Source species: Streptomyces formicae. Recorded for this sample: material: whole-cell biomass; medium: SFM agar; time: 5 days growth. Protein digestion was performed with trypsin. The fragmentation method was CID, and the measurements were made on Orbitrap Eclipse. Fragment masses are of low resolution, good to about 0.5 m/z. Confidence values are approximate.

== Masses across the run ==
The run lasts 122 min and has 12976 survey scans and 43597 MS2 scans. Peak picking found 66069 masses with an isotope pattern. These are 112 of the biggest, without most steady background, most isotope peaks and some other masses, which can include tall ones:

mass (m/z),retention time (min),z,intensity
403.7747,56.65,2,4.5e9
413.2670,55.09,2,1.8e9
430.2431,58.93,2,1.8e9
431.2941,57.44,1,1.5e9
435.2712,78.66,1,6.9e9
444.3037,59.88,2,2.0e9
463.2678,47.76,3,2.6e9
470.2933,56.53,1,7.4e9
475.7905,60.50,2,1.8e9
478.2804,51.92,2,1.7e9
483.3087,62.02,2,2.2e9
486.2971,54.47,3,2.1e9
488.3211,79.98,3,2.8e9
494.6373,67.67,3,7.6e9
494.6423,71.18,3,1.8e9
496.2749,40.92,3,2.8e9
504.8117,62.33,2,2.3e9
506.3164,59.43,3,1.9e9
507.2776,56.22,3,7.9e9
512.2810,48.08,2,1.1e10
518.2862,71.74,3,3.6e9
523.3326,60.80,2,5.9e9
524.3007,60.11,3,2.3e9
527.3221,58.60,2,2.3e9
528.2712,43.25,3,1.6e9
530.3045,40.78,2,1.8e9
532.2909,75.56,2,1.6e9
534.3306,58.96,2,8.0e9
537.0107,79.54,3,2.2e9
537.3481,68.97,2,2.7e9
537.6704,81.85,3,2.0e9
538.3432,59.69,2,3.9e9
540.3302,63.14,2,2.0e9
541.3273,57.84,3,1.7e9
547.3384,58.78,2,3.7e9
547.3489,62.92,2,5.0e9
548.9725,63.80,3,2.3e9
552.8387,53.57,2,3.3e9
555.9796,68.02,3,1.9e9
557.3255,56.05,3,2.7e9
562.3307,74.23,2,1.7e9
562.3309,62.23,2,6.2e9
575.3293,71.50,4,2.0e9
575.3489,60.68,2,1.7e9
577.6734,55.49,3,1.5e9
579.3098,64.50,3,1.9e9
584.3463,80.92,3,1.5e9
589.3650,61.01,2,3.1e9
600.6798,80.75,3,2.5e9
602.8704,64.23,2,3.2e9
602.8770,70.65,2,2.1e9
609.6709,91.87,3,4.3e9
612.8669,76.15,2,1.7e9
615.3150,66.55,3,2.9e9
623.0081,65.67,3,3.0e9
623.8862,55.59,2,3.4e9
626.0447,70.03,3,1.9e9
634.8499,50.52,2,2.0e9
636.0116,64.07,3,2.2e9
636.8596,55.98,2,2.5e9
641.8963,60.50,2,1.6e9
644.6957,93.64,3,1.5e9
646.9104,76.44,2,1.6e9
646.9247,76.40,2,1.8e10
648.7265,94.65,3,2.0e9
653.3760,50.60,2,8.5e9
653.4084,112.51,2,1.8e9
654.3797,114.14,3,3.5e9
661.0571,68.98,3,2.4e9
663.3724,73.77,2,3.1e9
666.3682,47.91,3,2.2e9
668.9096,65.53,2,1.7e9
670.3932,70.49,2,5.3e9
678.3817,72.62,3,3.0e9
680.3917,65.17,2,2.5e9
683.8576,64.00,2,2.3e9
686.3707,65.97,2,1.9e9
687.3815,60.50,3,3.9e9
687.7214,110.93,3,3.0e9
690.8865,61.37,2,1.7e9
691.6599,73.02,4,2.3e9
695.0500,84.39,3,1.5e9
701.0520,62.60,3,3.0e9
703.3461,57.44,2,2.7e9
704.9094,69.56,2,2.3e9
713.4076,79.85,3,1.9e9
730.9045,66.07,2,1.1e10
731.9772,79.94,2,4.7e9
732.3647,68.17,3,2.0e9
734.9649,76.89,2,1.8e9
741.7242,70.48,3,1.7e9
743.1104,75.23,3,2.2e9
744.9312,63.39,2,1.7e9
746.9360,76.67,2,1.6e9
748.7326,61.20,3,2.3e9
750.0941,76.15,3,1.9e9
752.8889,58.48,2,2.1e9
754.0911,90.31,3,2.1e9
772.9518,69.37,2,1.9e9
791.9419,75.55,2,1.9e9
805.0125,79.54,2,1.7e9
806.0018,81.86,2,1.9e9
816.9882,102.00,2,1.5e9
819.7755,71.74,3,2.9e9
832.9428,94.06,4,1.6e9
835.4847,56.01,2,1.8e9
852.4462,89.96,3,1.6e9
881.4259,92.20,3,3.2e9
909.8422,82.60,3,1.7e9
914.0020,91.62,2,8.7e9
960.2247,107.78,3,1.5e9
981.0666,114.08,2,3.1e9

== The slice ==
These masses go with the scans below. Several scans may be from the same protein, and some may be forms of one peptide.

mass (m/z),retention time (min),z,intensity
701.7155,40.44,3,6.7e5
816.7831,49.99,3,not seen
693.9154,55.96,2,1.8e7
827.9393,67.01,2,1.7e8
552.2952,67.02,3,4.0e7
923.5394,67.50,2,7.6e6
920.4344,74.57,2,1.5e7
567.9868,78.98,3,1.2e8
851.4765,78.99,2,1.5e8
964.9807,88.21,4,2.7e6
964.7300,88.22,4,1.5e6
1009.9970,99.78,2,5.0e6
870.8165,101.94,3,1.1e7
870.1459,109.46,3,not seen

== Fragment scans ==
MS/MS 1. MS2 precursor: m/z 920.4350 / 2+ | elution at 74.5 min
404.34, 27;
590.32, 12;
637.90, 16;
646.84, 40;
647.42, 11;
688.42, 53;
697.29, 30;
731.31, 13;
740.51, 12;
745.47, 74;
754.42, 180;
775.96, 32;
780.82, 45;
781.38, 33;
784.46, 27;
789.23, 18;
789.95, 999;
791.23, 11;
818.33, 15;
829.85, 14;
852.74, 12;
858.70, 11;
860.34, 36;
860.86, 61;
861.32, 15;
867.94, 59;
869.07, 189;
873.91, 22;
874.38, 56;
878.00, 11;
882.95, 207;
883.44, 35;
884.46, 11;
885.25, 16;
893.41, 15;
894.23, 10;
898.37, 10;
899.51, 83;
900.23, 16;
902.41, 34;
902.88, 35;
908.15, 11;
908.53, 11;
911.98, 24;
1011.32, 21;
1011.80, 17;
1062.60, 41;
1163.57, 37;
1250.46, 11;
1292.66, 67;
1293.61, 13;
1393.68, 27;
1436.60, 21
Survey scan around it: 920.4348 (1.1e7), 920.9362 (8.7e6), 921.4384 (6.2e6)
Fragment ions: 1436.60 y12, 404.34 b1 +[+304.2071]-V, 784.46 b4 +WGH, 899.51 b5 +D, 1062.60 b6 +Y, 1163.57 b7 +T, 1292.66 b8 +E, 646.84 b8^2+, 1393.68 b9 +T, 754.42 b10^2+ +N, 789.95 b11^2+ +A, 882.95 b12^2+ +W, 1293.61 b8 M+1
Possible peptides:
  [+304.2071]-VWGHDYTETNAWG (confidence 99%)
Protein: Alpha-1,2-mannosidase (KY5_6162c, A0A291QH95)

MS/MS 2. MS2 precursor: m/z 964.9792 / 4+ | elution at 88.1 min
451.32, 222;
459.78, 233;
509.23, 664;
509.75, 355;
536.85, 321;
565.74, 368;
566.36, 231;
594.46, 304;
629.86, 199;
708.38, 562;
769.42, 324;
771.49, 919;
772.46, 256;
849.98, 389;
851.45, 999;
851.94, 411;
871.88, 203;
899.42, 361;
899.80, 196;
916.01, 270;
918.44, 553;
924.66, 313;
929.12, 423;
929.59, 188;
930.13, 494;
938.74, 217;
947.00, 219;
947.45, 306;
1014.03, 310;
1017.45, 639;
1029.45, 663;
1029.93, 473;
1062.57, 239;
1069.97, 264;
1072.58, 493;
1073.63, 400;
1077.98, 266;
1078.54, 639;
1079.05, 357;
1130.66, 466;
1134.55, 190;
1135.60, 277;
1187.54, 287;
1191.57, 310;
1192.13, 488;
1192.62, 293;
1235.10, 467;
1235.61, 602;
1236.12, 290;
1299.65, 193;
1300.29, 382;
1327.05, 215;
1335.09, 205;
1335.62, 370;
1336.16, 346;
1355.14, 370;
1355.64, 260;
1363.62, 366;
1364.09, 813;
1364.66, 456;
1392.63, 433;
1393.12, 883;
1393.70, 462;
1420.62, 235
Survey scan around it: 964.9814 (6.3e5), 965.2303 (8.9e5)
Fragment ions: 771.49 y7, 1072.58 y10 +PGF, 899.42 y16^2+, 1014.03 y18^2+ +DN, 1077.98 y19^2+ +Q, 1134.55 y20^2+ +I, 1191.57 y21^2+ +N, 1235.10 y22^2+ +S, 1299.65 y23^2+ +E, 1364.09 y25^2+ +GA, 1420.62 y26^2+ +I, 708.38 b4, 1017.45 b7 +PIV, 1130.66 b8 +I, 629.86 b10^2+ +GA, 1029.93 b17^2+, 1393.12 b23^2+, 459.78 y8^2+ or b6^2+, 918.44 y8 or b6, 1187.54 y11 or b9, 1335.09 y24^2+ or b22^2+, 772.46 y7 M+1, 1073.63 y10 M+1
Possible peptides:
  [+304.2071]-ADC[+57.0215]GPIVIGAESNIQDNC[+57.0215]TLHVDPGFPITVGER as its M+1 isotope (confidence 98%)
Protein: Carbonic anhydrase, family 3 (KY5_1017, A0A291Q3H2)

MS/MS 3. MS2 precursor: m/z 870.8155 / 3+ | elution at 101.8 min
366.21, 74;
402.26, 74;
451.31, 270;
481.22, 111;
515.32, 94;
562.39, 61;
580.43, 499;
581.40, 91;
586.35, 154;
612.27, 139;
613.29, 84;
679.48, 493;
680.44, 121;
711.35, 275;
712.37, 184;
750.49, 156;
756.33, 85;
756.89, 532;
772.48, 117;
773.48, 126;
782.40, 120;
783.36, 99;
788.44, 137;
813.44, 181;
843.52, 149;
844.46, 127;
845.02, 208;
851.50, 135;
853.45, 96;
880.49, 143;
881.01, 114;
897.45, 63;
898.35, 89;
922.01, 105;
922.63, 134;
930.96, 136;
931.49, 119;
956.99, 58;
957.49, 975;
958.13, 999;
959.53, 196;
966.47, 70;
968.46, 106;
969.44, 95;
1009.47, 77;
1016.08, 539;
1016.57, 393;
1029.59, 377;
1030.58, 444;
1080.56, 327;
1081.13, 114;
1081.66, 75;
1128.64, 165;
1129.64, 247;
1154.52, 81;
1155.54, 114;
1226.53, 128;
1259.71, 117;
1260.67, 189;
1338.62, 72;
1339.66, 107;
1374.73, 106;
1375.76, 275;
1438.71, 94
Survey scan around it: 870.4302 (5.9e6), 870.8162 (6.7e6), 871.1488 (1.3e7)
Fragment ions: 451.31 y1 +K[+304.2071], 580.43 y2 +E, 679.48 y3 +V, 750.49 y4 +A, 851.50 y5 +T, 922.63 y6 +A, 1009.47 b6, 788.44 b12^2+, 845.02 b13^2+ +L, 880.49 b14^2+ +A, 930.96 b15^2+ +T, 966.47 b16^2+ +A, 1016.08 b17^2+ +V, 562.39 y2-18, 922.01 b15-18^2+, 957.49 b16-18^2+, 1080.56 b7 or b18^2+, 581.40 y2 M+1, 680.44 y3 M+1
Possible peptides:
  [+304.2071]-YSYAGYAPVLEGLATAVEK[+304.2071] (confidence 90%)
Protein: Desferrioxamine E transporter (KY5_1689, A0A291Q5E7)

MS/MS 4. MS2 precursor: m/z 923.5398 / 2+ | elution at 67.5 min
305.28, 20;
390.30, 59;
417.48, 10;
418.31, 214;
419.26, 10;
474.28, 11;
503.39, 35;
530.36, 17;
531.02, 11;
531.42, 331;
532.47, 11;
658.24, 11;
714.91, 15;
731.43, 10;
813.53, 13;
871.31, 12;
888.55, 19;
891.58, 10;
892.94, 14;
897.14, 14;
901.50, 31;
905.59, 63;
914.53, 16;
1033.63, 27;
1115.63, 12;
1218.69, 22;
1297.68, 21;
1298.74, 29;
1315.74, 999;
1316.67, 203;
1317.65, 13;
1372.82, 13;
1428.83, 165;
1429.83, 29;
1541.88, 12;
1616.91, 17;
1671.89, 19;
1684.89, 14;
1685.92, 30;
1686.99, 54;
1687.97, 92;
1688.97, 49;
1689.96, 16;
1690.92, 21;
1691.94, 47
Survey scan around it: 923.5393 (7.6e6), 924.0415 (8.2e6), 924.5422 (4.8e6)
Fragment ions: 905.59 y9, 1033.63 y10 +Q, 1218.69 y12 +GQ, 1315.74 y13 +P, 1428.83 y14 +I, 418.31 b1 +[+304.2071]-L, 531.42 b2 +I, 813.53 b5 +PGQ, 1372.82 b11, 1297.68 y13-18, 1298.74 y13-17, 390.30 a1, 503.39 a2, 419.26 b1 M+1, 532.47 b2 M+1, 1316.67 y13 M+1, 1429.83 y14 M+1
Possible peptides:
  [+304.2071]-LIPGQQSSGTVTVVR (confidence 99%)
Protein: Lipoprotein (KY5_6138, A0A291QI16)

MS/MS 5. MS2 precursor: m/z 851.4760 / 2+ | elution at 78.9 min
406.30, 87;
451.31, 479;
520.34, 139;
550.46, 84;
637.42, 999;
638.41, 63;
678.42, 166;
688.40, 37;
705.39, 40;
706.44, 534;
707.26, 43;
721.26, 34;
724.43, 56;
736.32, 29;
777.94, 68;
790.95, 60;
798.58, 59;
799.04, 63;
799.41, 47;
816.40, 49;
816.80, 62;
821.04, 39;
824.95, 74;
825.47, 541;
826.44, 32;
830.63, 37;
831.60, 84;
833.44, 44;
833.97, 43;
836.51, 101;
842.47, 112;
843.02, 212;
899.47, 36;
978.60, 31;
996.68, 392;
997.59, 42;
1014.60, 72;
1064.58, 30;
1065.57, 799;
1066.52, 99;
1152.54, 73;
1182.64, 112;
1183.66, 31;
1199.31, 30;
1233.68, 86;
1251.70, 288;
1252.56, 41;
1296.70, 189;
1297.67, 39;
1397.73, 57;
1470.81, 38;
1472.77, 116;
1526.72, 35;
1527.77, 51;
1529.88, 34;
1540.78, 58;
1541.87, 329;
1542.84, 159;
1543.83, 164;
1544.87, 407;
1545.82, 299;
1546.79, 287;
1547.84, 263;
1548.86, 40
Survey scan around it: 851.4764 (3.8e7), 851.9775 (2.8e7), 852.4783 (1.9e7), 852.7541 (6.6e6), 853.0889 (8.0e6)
Fragment ions: 451.31 y1 +K[+304.2071], 550.46 y2 +V, 637.42 y3 +S, 996.68 y6 +FPD, 1182.64 y7 +W, 1296.70 y8 +N, 406.30 b1 +[+304.2071]-T, 520.34 b2 +N, 706.44 b3 +W, 1065.57 b6 +FPD, 1152.54 b7 +S, 1251.70 b8 +V, 831.60 y5-18, 978.60 y6-18, 688.40 b3-18, 836.51 b4-17, 1233.68 b8-18, 678.42 a3, 825.47 a4, 842.47 prec-18^2+, 638.41 y3 M+1, 707.26 b3 M+1, 997.59 y6 M+1, 1066.52 b6 M+1, 1183.66 y7 M+1, 1252.56 b8 M+1, 1297.67 y8 M+1
Possible peptides:
  [+304.2071]-TNWFPDSVK[+304.2071] (confidence 99%)
Protein: Isoleucine--tRNA ligase (ileS, A0A291Q6K4)

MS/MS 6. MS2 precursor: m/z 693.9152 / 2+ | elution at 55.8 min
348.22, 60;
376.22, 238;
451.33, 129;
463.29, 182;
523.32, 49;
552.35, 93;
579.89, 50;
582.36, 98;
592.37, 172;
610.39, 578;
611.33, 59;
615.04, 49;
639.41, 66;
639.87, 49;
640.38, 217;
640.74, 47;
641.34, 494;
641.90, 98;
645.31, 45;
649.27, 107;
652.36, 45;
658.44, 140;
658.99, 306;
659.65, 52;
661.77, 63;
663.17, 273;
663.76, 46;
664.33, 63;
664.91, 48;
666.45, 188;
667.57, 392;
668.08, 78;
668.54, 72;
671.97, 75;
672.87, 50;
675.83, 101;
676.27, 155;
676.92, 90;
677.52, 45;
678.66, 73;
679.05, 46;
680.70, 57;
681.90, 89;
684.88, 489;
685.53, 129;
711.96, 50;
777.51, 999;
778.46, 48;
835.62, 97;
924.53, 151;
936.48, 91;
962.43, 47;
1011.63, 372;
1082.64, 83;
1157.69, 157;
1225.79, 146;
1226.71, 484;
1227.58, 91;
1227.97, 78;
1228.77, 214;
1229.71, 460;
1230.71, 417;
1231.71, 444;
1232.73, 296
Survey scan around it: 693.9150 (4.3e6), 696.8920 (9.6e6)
Fragment ions: 451.33 y1 +K[+304.2071], 552.35 y2 +T, 777.51 y4 +PQ, 924.53 y5 +F, 1011.63 y6 +S, 376.22 b1 +[+304.2071]-A, 463.29 b2 +S, 610.39 b3 +F, 936.48 b6 +PQT, 592.37 b3-18, 348.22 a1, 582.36 a3, 684.88 prec-18^2+, 611.33 b3 M+1, 778.46 y4 M+1
Possible peptides:
  [+304.2071]-ASFPQTK[+304.2071] (confidence 99%)
Protein: Penicillin amidase (KY5_3385c, A0A291QA90)

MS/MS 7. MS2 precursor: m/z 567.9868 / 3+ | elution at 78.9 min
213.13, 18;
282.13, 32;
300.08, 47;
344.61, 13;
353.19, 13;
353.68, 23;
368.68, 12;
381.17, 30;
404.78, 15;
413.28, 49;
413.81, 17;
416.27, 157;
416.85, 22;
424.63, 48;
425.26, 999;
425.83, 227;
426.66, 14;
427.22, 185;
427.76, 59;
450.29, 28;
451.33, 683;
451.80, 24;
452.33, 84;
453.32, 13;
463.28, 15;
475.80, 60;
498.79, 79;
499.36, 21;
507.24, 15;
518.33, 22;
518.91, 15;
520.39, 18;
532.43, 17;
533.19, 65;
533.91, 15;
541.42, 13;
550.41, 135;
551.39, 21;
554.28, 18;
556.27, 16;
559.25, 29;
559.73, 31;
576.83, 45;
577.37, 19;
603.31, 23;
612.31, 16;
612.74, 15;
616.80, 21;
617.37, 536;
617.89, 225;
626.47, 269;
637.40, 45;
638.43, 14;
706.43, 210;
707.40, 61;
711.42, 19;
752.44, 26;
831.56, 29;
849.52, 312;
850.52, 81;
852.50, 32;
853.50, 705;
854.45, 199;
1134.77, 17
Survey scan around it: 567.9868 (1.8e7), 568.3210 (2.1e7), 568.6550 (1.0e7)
The same neutral mass as scan 5, in a different charge state and at about the same time. Recurring here: scan 5's b3, y1, y2 and y3.
Fragment ions: 451.33 y1 +K[+304.2071], 550.41 y2 +V, 637.40 y3 +S, 752.44 y4 +D, 849.52 y5 +P, 425.26 y5^2+, 498.79 y6^2+ +F, 706.43 b3 +[+304.2071]-TNW, 853.50 b4 +F, 427.22 b4^2+, 475.80 b5^2+ +P, 533.19 b6^2+ +D, 576.83 b7^2+ +S, 626.47 b8^2+ +V, 831.56 y5-18, 416.27 y5-18^2+, 617.37 b8-18^2+, 551.39 y2 M+1, 638.43 y3 M+1, 707.40 b3 M+1, 850.52 y5 M+1, 854.45 b4 M+1
Possible peptides:
  [+304.2071]-TNWFPDSVK[+304.2071] (confidence 99%)
Protein: Isoleucine--tRNA ligase (ileS, A0A291Q6K4)

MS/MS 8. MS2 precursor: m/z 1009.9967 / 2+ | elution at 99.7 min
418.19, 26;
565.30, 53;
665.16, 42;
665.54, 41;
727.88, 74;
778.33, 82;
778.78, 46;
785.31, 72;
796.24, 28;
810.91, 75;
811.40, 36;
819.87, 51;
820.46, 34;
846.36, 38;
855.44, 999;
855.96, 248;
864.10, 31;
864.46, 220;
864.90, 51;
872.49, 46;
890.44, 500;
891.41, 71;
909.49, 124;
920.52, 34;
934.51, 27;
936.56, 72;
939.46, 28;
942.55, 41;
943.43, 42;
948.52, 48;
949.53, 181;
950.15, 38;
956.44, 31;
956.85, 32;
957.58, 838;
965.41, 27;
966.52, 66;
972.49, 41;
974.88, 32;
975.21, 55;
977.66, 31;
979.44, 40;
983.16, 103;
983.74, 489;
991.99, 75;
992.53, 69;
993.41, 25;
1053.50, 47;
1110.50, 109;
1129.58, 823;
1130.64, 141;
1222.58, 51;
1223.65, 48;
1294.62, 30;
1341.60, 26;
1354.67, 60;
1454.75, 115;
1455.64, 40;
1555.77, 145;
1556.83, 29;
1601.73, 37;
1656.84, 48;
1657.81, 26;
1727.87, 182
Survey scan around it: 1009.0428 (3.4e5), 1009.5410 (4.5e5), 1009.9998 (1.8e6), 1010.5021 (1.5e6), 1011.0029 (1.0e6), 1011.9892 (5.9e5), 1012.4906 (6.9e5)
Fragment ions: no ion series assigned
Possible peptides: none found

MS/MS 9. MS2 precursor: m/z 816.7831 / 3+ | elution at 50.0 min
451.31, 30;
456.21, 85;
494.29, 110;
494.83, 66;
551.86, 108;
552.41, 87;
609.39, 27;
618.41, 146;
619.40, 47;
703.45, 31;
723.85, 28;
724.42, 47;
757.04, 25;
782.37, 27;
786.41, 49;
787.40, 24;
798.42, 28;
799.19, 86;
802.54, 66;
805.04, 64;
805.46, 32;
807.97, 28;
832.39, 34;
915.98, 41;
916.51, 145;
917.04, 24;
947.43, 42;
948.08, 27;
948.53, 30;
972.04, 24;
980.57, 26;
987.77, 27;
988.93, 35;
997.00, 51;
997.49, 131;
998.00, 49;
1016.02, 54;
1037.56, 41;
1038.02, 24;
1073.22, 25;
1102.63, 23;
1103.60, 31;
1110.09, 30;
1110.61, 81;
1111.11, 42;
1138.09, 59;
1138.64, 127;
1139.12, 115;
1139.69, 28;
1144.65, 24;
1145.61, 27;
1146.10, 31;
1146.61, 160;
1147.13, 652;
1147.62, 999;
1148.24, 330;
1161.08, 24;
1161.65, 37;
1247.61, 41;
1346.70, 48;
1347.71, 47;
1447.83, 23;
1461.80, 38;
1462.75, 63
Fragment ions: 456.21 y4, 987.77 y6 +K[+304.2071]V, 494.29 y6^2+, 1102.63 y7 +D, 551.86 y7^2+, 609.39 y8^2+ +D, 915.98 y14^2+, 618.41 b3 +[+304.2071]-NAQ, 1103.60 b8, 552.41 b8^2+, 1346.70 b10 +QD, 1461.80 b11 +D, 997.49 b13^2+ +K[+304.2071]V, 798.42 b5-18, 619.40 b3 M+1, 1347.71 b10 M+1
Possible peptides:
  [+304.2071]-NAQPTSVTQDDK[+304.2071]VPSPR (confidence 99%)
Protein: Alpha-1,2-mannosidase (KY5_6162c, A0A291QH95)

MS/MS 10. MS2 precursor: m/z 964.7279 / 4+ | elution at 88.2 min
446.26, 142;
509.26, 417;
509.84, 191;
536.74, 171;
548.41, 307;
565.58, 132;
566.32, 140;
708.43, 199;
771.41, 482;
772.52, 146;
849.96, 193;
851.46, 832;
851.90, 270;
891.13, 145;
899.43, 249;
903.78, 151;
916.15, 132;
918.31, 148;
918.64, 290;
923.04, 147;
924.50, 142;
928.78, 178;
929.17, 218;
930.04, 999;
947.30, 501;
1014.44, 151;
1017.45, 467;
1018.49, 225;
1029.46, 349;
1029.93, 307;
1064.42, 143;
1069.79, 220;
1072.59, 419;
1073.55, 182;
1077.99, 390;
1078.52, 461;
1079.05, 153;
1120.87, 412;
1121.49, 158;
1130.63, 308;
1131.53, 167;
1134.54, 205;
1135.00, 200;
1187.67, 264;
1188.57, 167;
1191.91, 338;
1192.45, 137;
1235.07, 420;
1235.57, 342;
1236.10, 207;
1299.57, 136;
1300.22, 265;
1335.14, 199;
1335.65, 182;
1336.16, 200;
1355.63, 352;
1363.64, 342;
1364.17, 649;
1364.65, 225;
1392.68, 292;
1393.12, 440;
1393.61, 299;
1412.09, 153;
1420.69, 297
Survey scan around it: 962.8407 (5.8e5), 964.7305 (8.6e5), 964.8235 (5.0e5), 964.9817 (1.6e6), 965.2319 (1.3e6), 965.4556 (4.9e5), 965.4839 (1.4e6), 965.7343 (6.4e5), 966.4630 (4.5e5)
Fragment ions: 771.41 y7, 1072.59 y10 +PGF, 899.43 y16^2+, 1014.44 y18^2+ +DN, 1077.99 y19^2+ +Q, 1134.54 y20^2+ +I, 1191.91 y21^2+ +N, 1235.07 y22^2+ +S, 1299.57 y23^2+ +E, 1363.64 y25^2+ +GA, 947.30 y26^3+ +I, 708.43 b4, 1017.45 b7 +PIV, 1130.63 b8 +I, 1029.93 b17^2+, 1393.12 b23^2+, 918.31 b6 or y8, 1187.67 y11 or b9, 1335.14 y24^2+ or b22^2+, 772.52 y7 M+1, 1018.49 b7 M+1, 1073.55 y10 M+1, 1131.53 b8 M+1
Possible peptides:
  [+304.2071]-ADC[+57.0215]GPIVIGAESNIQDNC[+57.0215]TLHVDPGFPITVGER (confidence 99%)
Protein: Carbonic anhydrase, family 3 (KY5_1017, A0A291Q3H2)

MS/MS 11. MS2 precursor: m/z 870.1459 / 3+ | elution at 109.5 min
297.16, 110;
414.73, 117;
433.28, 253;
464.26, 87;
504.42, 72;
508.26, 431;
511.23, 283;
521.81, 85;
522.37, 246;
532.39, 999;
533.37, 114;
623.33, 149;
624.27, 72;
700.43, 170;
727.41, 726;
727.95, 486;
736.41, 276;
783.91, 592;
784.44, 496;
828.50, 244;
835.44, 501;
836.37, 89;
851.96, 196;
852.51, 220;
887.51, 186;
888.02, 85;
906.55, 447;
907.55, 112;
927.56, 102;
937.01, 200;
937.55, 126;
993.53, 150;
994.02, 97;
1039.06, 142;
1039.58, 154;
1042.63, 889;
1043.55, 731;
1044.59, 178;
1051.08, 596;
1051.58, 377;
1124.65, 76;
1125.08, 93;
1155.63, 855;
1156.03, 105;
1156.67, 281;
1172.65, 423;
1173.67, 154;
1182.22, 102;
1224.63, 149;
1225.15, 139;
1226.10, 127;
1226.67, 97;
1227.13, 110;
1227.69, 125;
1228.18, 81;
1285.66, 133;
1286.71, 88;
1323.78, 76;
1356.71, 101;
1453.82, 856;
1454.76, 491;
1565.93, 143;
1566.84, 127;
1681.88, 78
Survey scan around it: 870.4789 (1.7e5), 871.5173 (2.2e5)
Fragment ions: 508.26 y3 +FWR, 623.33 y4 +D, 736.41 y5 +L, 835.44 y6 +V, 906.55 y7 +A, 1043.55 y8 +H, 1172.65 y9 +E, 1285.66 y10 +L, 1356.71 y11 +A, 1453.82 y12 +P, 727.41 y12^2+, 783.91 y13^2+ +L, 1681.88 y14 +D, 1039.06 y18^2+, 433.28 b1 +[+304.2071]-Q, 532.39 b2 +V, 700.43 b4 +PA, 828.50 b5 +Q, 414.73 b5^2+, 927.56 b6 +V, 464.26 b6^2+, 1042.63 b7 +D, 1155.63 b8 +L, 1323.78 b10 +PA, 1565.93 b12 +LE, 851.96 b13^2+ +H, 887.51 b14^2+ +A, 937.01 b15^2+ +V, 993.53 b16^2+ +L, 1051.08 b17^2+ +D, 1125.08 b18^2+ +F, 504.42 a2, 533.37 b2 M+1, 624.27 y4 M+1, 836.37 y6 M+1, 907.55 y7 M+1, 1044.59 y8 M+1, 1173.67 y9 M+1, 1286.71 y10 M+1, 1454.76 y12 M+1
Possible peptides:
  [+304.2071]-QVPAQVDLPALEHAVLDFWR (confidence 99%)
Protein: Isoleucine--tRNA ligase (ileS, A0A291Q6K4)

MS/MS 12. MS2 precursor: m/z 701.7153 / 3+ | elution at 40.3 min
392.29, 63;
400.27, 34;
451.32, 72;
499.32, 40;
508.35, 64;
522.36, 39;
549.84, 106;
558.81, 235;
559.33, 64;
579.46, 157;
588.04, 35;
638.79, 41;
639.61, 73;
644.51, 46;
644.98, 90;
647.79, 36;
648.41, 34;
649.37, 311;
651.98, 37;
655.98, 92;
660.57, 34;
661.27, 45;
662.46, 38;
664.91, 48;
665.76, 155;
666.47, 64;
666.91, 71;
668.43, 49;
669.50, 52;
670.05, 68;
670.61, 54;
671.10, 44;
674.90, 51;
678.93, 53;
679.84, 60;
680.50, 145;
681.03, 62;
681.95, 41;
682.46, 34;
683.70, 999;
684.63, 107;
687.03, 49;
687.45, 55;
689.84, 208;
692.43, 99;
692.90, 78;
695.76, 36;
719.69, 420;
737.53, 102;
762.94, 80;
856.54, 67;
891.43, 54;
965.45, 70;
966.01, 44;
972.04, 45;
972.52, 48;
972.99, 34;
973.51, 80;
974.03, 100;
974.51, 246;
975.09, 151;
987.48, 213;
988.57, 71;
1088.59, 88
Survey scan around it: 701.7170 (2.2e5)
Fragment ions: 451.32 y1 +K[+304.2071], 522.36 y2 +A, 579.46 y3 +G, 680.50 y4 +T, 508.35 y7^2+ +PTH, 558.81 y8^2+ +T, 664.91 y10^2+ +PD, 856.54 y14^2+, 392.29 b1 +[+304.2071]-S, 987.48 b7, 1088.59 b8 +T, 762.94 b12^2+, 549.84 y8-18^2+, 655.98 y10-18^2+, 988.57 b7 M+1
Possible peptides:
  [+304.2071]-SPQTGPDTPTHTGAK[+304.2071] (confidence 99%)
Protein: Alpha-1,2-mannosidase (KY5_6162c, A0A291QH95)

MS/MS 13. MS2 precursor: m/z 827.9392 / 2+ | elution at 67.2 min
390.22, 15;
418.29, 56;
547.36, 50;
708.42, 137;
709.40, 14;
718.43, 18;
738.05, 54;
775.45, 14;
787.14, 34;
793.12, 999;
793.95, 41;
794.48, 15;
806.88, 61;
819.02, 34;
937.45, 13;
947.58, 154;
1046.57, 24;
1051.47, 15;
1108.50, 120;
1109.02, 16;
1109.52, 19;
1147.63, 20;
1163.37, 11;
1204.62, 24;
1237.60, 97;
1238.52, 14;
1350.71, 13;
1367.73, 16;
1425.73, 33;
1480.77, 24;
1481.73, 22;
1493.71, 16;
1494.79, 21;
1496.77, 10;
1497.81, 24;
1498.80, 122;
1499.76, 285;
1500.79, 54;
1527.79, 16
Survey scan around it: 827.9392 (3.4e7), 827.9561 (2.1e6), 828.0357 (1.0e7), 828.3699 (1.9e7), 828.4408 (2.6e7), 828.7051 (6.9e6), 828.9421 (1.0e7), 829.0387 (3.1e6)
Fragment ions: 708.42 y6, 1108.50 y12, 1237.60 y13 +E, 418.29 b1 +[+304.2071]-L, 547.36 b2 +E, 718.43 b5 +GGG, 775.45 b6 +G, 947.58 b8 +GD, 1046.57 b9 +V, 1147.63 b10 +T, 1204.62 b11 +G, 1367.73 b12 +Y, 1480.77 b13 +L, 819.02 prec-18^2+, 709.40 y6 M+1, 1238.52 y13 M+1, 1481.73 b13 M+1
Possible peptides:
  [+304.2071]-LEGGGGGDVTGYLR (confidence 99%)
Protein: Alpha-1,2-mannosidase (KY5_6162c, A0A291QH95)

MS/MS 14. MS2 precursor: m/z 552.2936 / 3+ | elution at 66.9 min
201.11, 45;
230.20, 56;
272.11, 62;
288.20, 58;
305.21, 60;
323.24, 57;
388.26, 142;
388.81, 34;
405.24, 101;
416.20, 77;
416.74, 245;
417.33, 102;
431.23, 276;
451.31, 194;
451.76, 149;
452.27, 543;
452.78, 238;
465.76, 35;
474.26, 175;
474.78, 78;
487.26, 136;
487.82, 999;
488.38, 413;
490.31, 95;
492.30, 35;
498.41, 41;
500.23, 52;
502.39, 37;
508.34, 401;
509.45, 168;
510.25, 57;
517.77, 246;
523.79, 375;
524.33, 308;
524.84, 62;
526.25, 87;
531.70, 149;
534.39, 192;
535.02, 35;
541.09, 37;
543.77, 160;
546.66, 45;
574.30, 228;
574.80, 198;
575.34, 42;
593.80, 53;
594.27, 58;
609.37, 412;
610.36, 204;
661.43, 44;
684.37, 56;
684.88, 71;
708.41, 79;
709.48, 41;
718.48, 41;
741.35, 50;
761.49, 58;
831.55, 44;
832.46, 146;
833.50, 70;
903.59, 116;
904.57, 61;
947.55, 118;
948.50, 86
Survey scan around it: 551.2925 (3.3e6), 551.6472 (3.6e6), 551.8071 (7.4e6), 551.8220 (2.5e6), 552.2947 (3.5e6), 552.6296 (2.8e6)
Same neutral mass as scan 13, at another charge and at about the same time. Recurring here: scan 13's b5, b8 and y6.
Fragment ions: 288.20 y2 +LR, 451.31 y3 +Y, 508.34 y4 +G, 609.37 y5 +T, 305.21 y5^2+, 708.41 y6 +V, 526.25 y11^2+, 661.43 b4, 718.48 b5 +G, 388.26 b6^2+ +G, 832.46 b7 +G, 416.74 b7^2+, 947.55 b8 +D, 474.26 b8^2+, 523.79 b9^2+ +V, 574.30 b10^2+ +T, 684.37 b12^2+ +GY, 490.31 y4-18, 593.80 b11-18^2+, 509.45 y4 M+1, 610.36 y5 M+1, 709.48 y6 M+1, 833.50 b7 M+1, 948.50 b8 M+1
Possible peptides:
  [+304.2071]-LEGGGGGDVTGYLR (confidence 99%)
Protein: Alpha-1,2-mannosidase (KY5_6162c, A0A291QH95)

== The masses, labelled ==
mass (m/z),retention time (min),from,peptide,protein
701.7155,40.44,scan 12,[+304.2071]-SPQTGPDTPTHTGAK[+304.2071],"Alpha-1,2-mannosidase (A0A291QH95)"
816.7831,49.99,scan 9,[+304.2071]-NAQPTSVTQDDK[+304.2071]VPSPR,"Alpha-1,2-mannosidase (A0A291QH95)"
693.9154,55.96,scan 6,[+304.2071]-ASFPQTK[+304.2071],Penicillin amidase (A0A291QA90)
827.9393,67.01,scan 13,[+304.2071]-LEGGGGGDVTGYLR,"Alpha-1,2-mannosidase (A0A291QH95)"
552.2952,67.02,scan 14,[+304.2071]-LEGGGGGDVTGYLR,"Alpha-1,2-mannosidase (A0A291QH95)"
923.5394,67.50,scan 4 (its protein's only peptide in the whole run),[+304.2071]-LIPGQQSSGTVTVVR,Lipoprotein (A0A291QI16) (rests on one peptide)
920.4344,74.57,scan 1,[+304.2071]-VWGHDYTETNAWG,"Alpha-1,2-mannosidase (A0A291QH95)"
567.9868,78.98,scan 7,[+304.2071]-TNWFPDSVK[+304.2071],ileS
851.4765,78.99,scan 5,[+304.2071]-TNWFPDSVK[+304.2071],ileS
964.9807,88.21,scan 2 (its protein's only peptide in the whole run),[+304.2071]-ADC[+57.0215]GPIVIGAESNIQDNC[+57.0215]TLHVDPGFPITVGER as its M+1 isotope,"Carbonic anhydrase, family 3 (A0A291Q3H2) (rests on one peptide)"
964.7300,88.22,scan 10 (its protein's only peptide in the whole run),[+304.2071]-ADC[+57.0215]GPIVIGAESNIQDNC[+57.0215]TLHVDPGFPITVGER,"Carbonic anhydrase, family 3 (A0A291Q3H2) (rests on one peptide)"
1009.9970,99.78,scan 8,unassigned,-
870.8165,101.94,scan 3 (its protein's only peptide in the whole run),[+304.2071]-YSYAGYAPVLEGLATAVEK[+304.2071],Desferrioxamine E transporter (A0A291Q5E7) (rests on one peptide)
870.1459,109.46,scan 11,[+304.2071]-QVPAQVDLPALEHAVLDFWR,ileS

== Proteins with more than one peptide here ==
- Scans 1, 9, 12, 13 and 14: 4 peptides of Alpha-1,2-mannosidase (KY5_6162c, A0A291QH95). These scans cover residues 588-601, 704-718, 922-934 and 1146-1162 of its 1274 residues.
- Scans 5, 7 and 11: 2 peptides of Isoleucine--tRNA ligase (ileS, A0A291Q6K4). These scans cover residues 6-25 and 428-436 of its 1043 residues.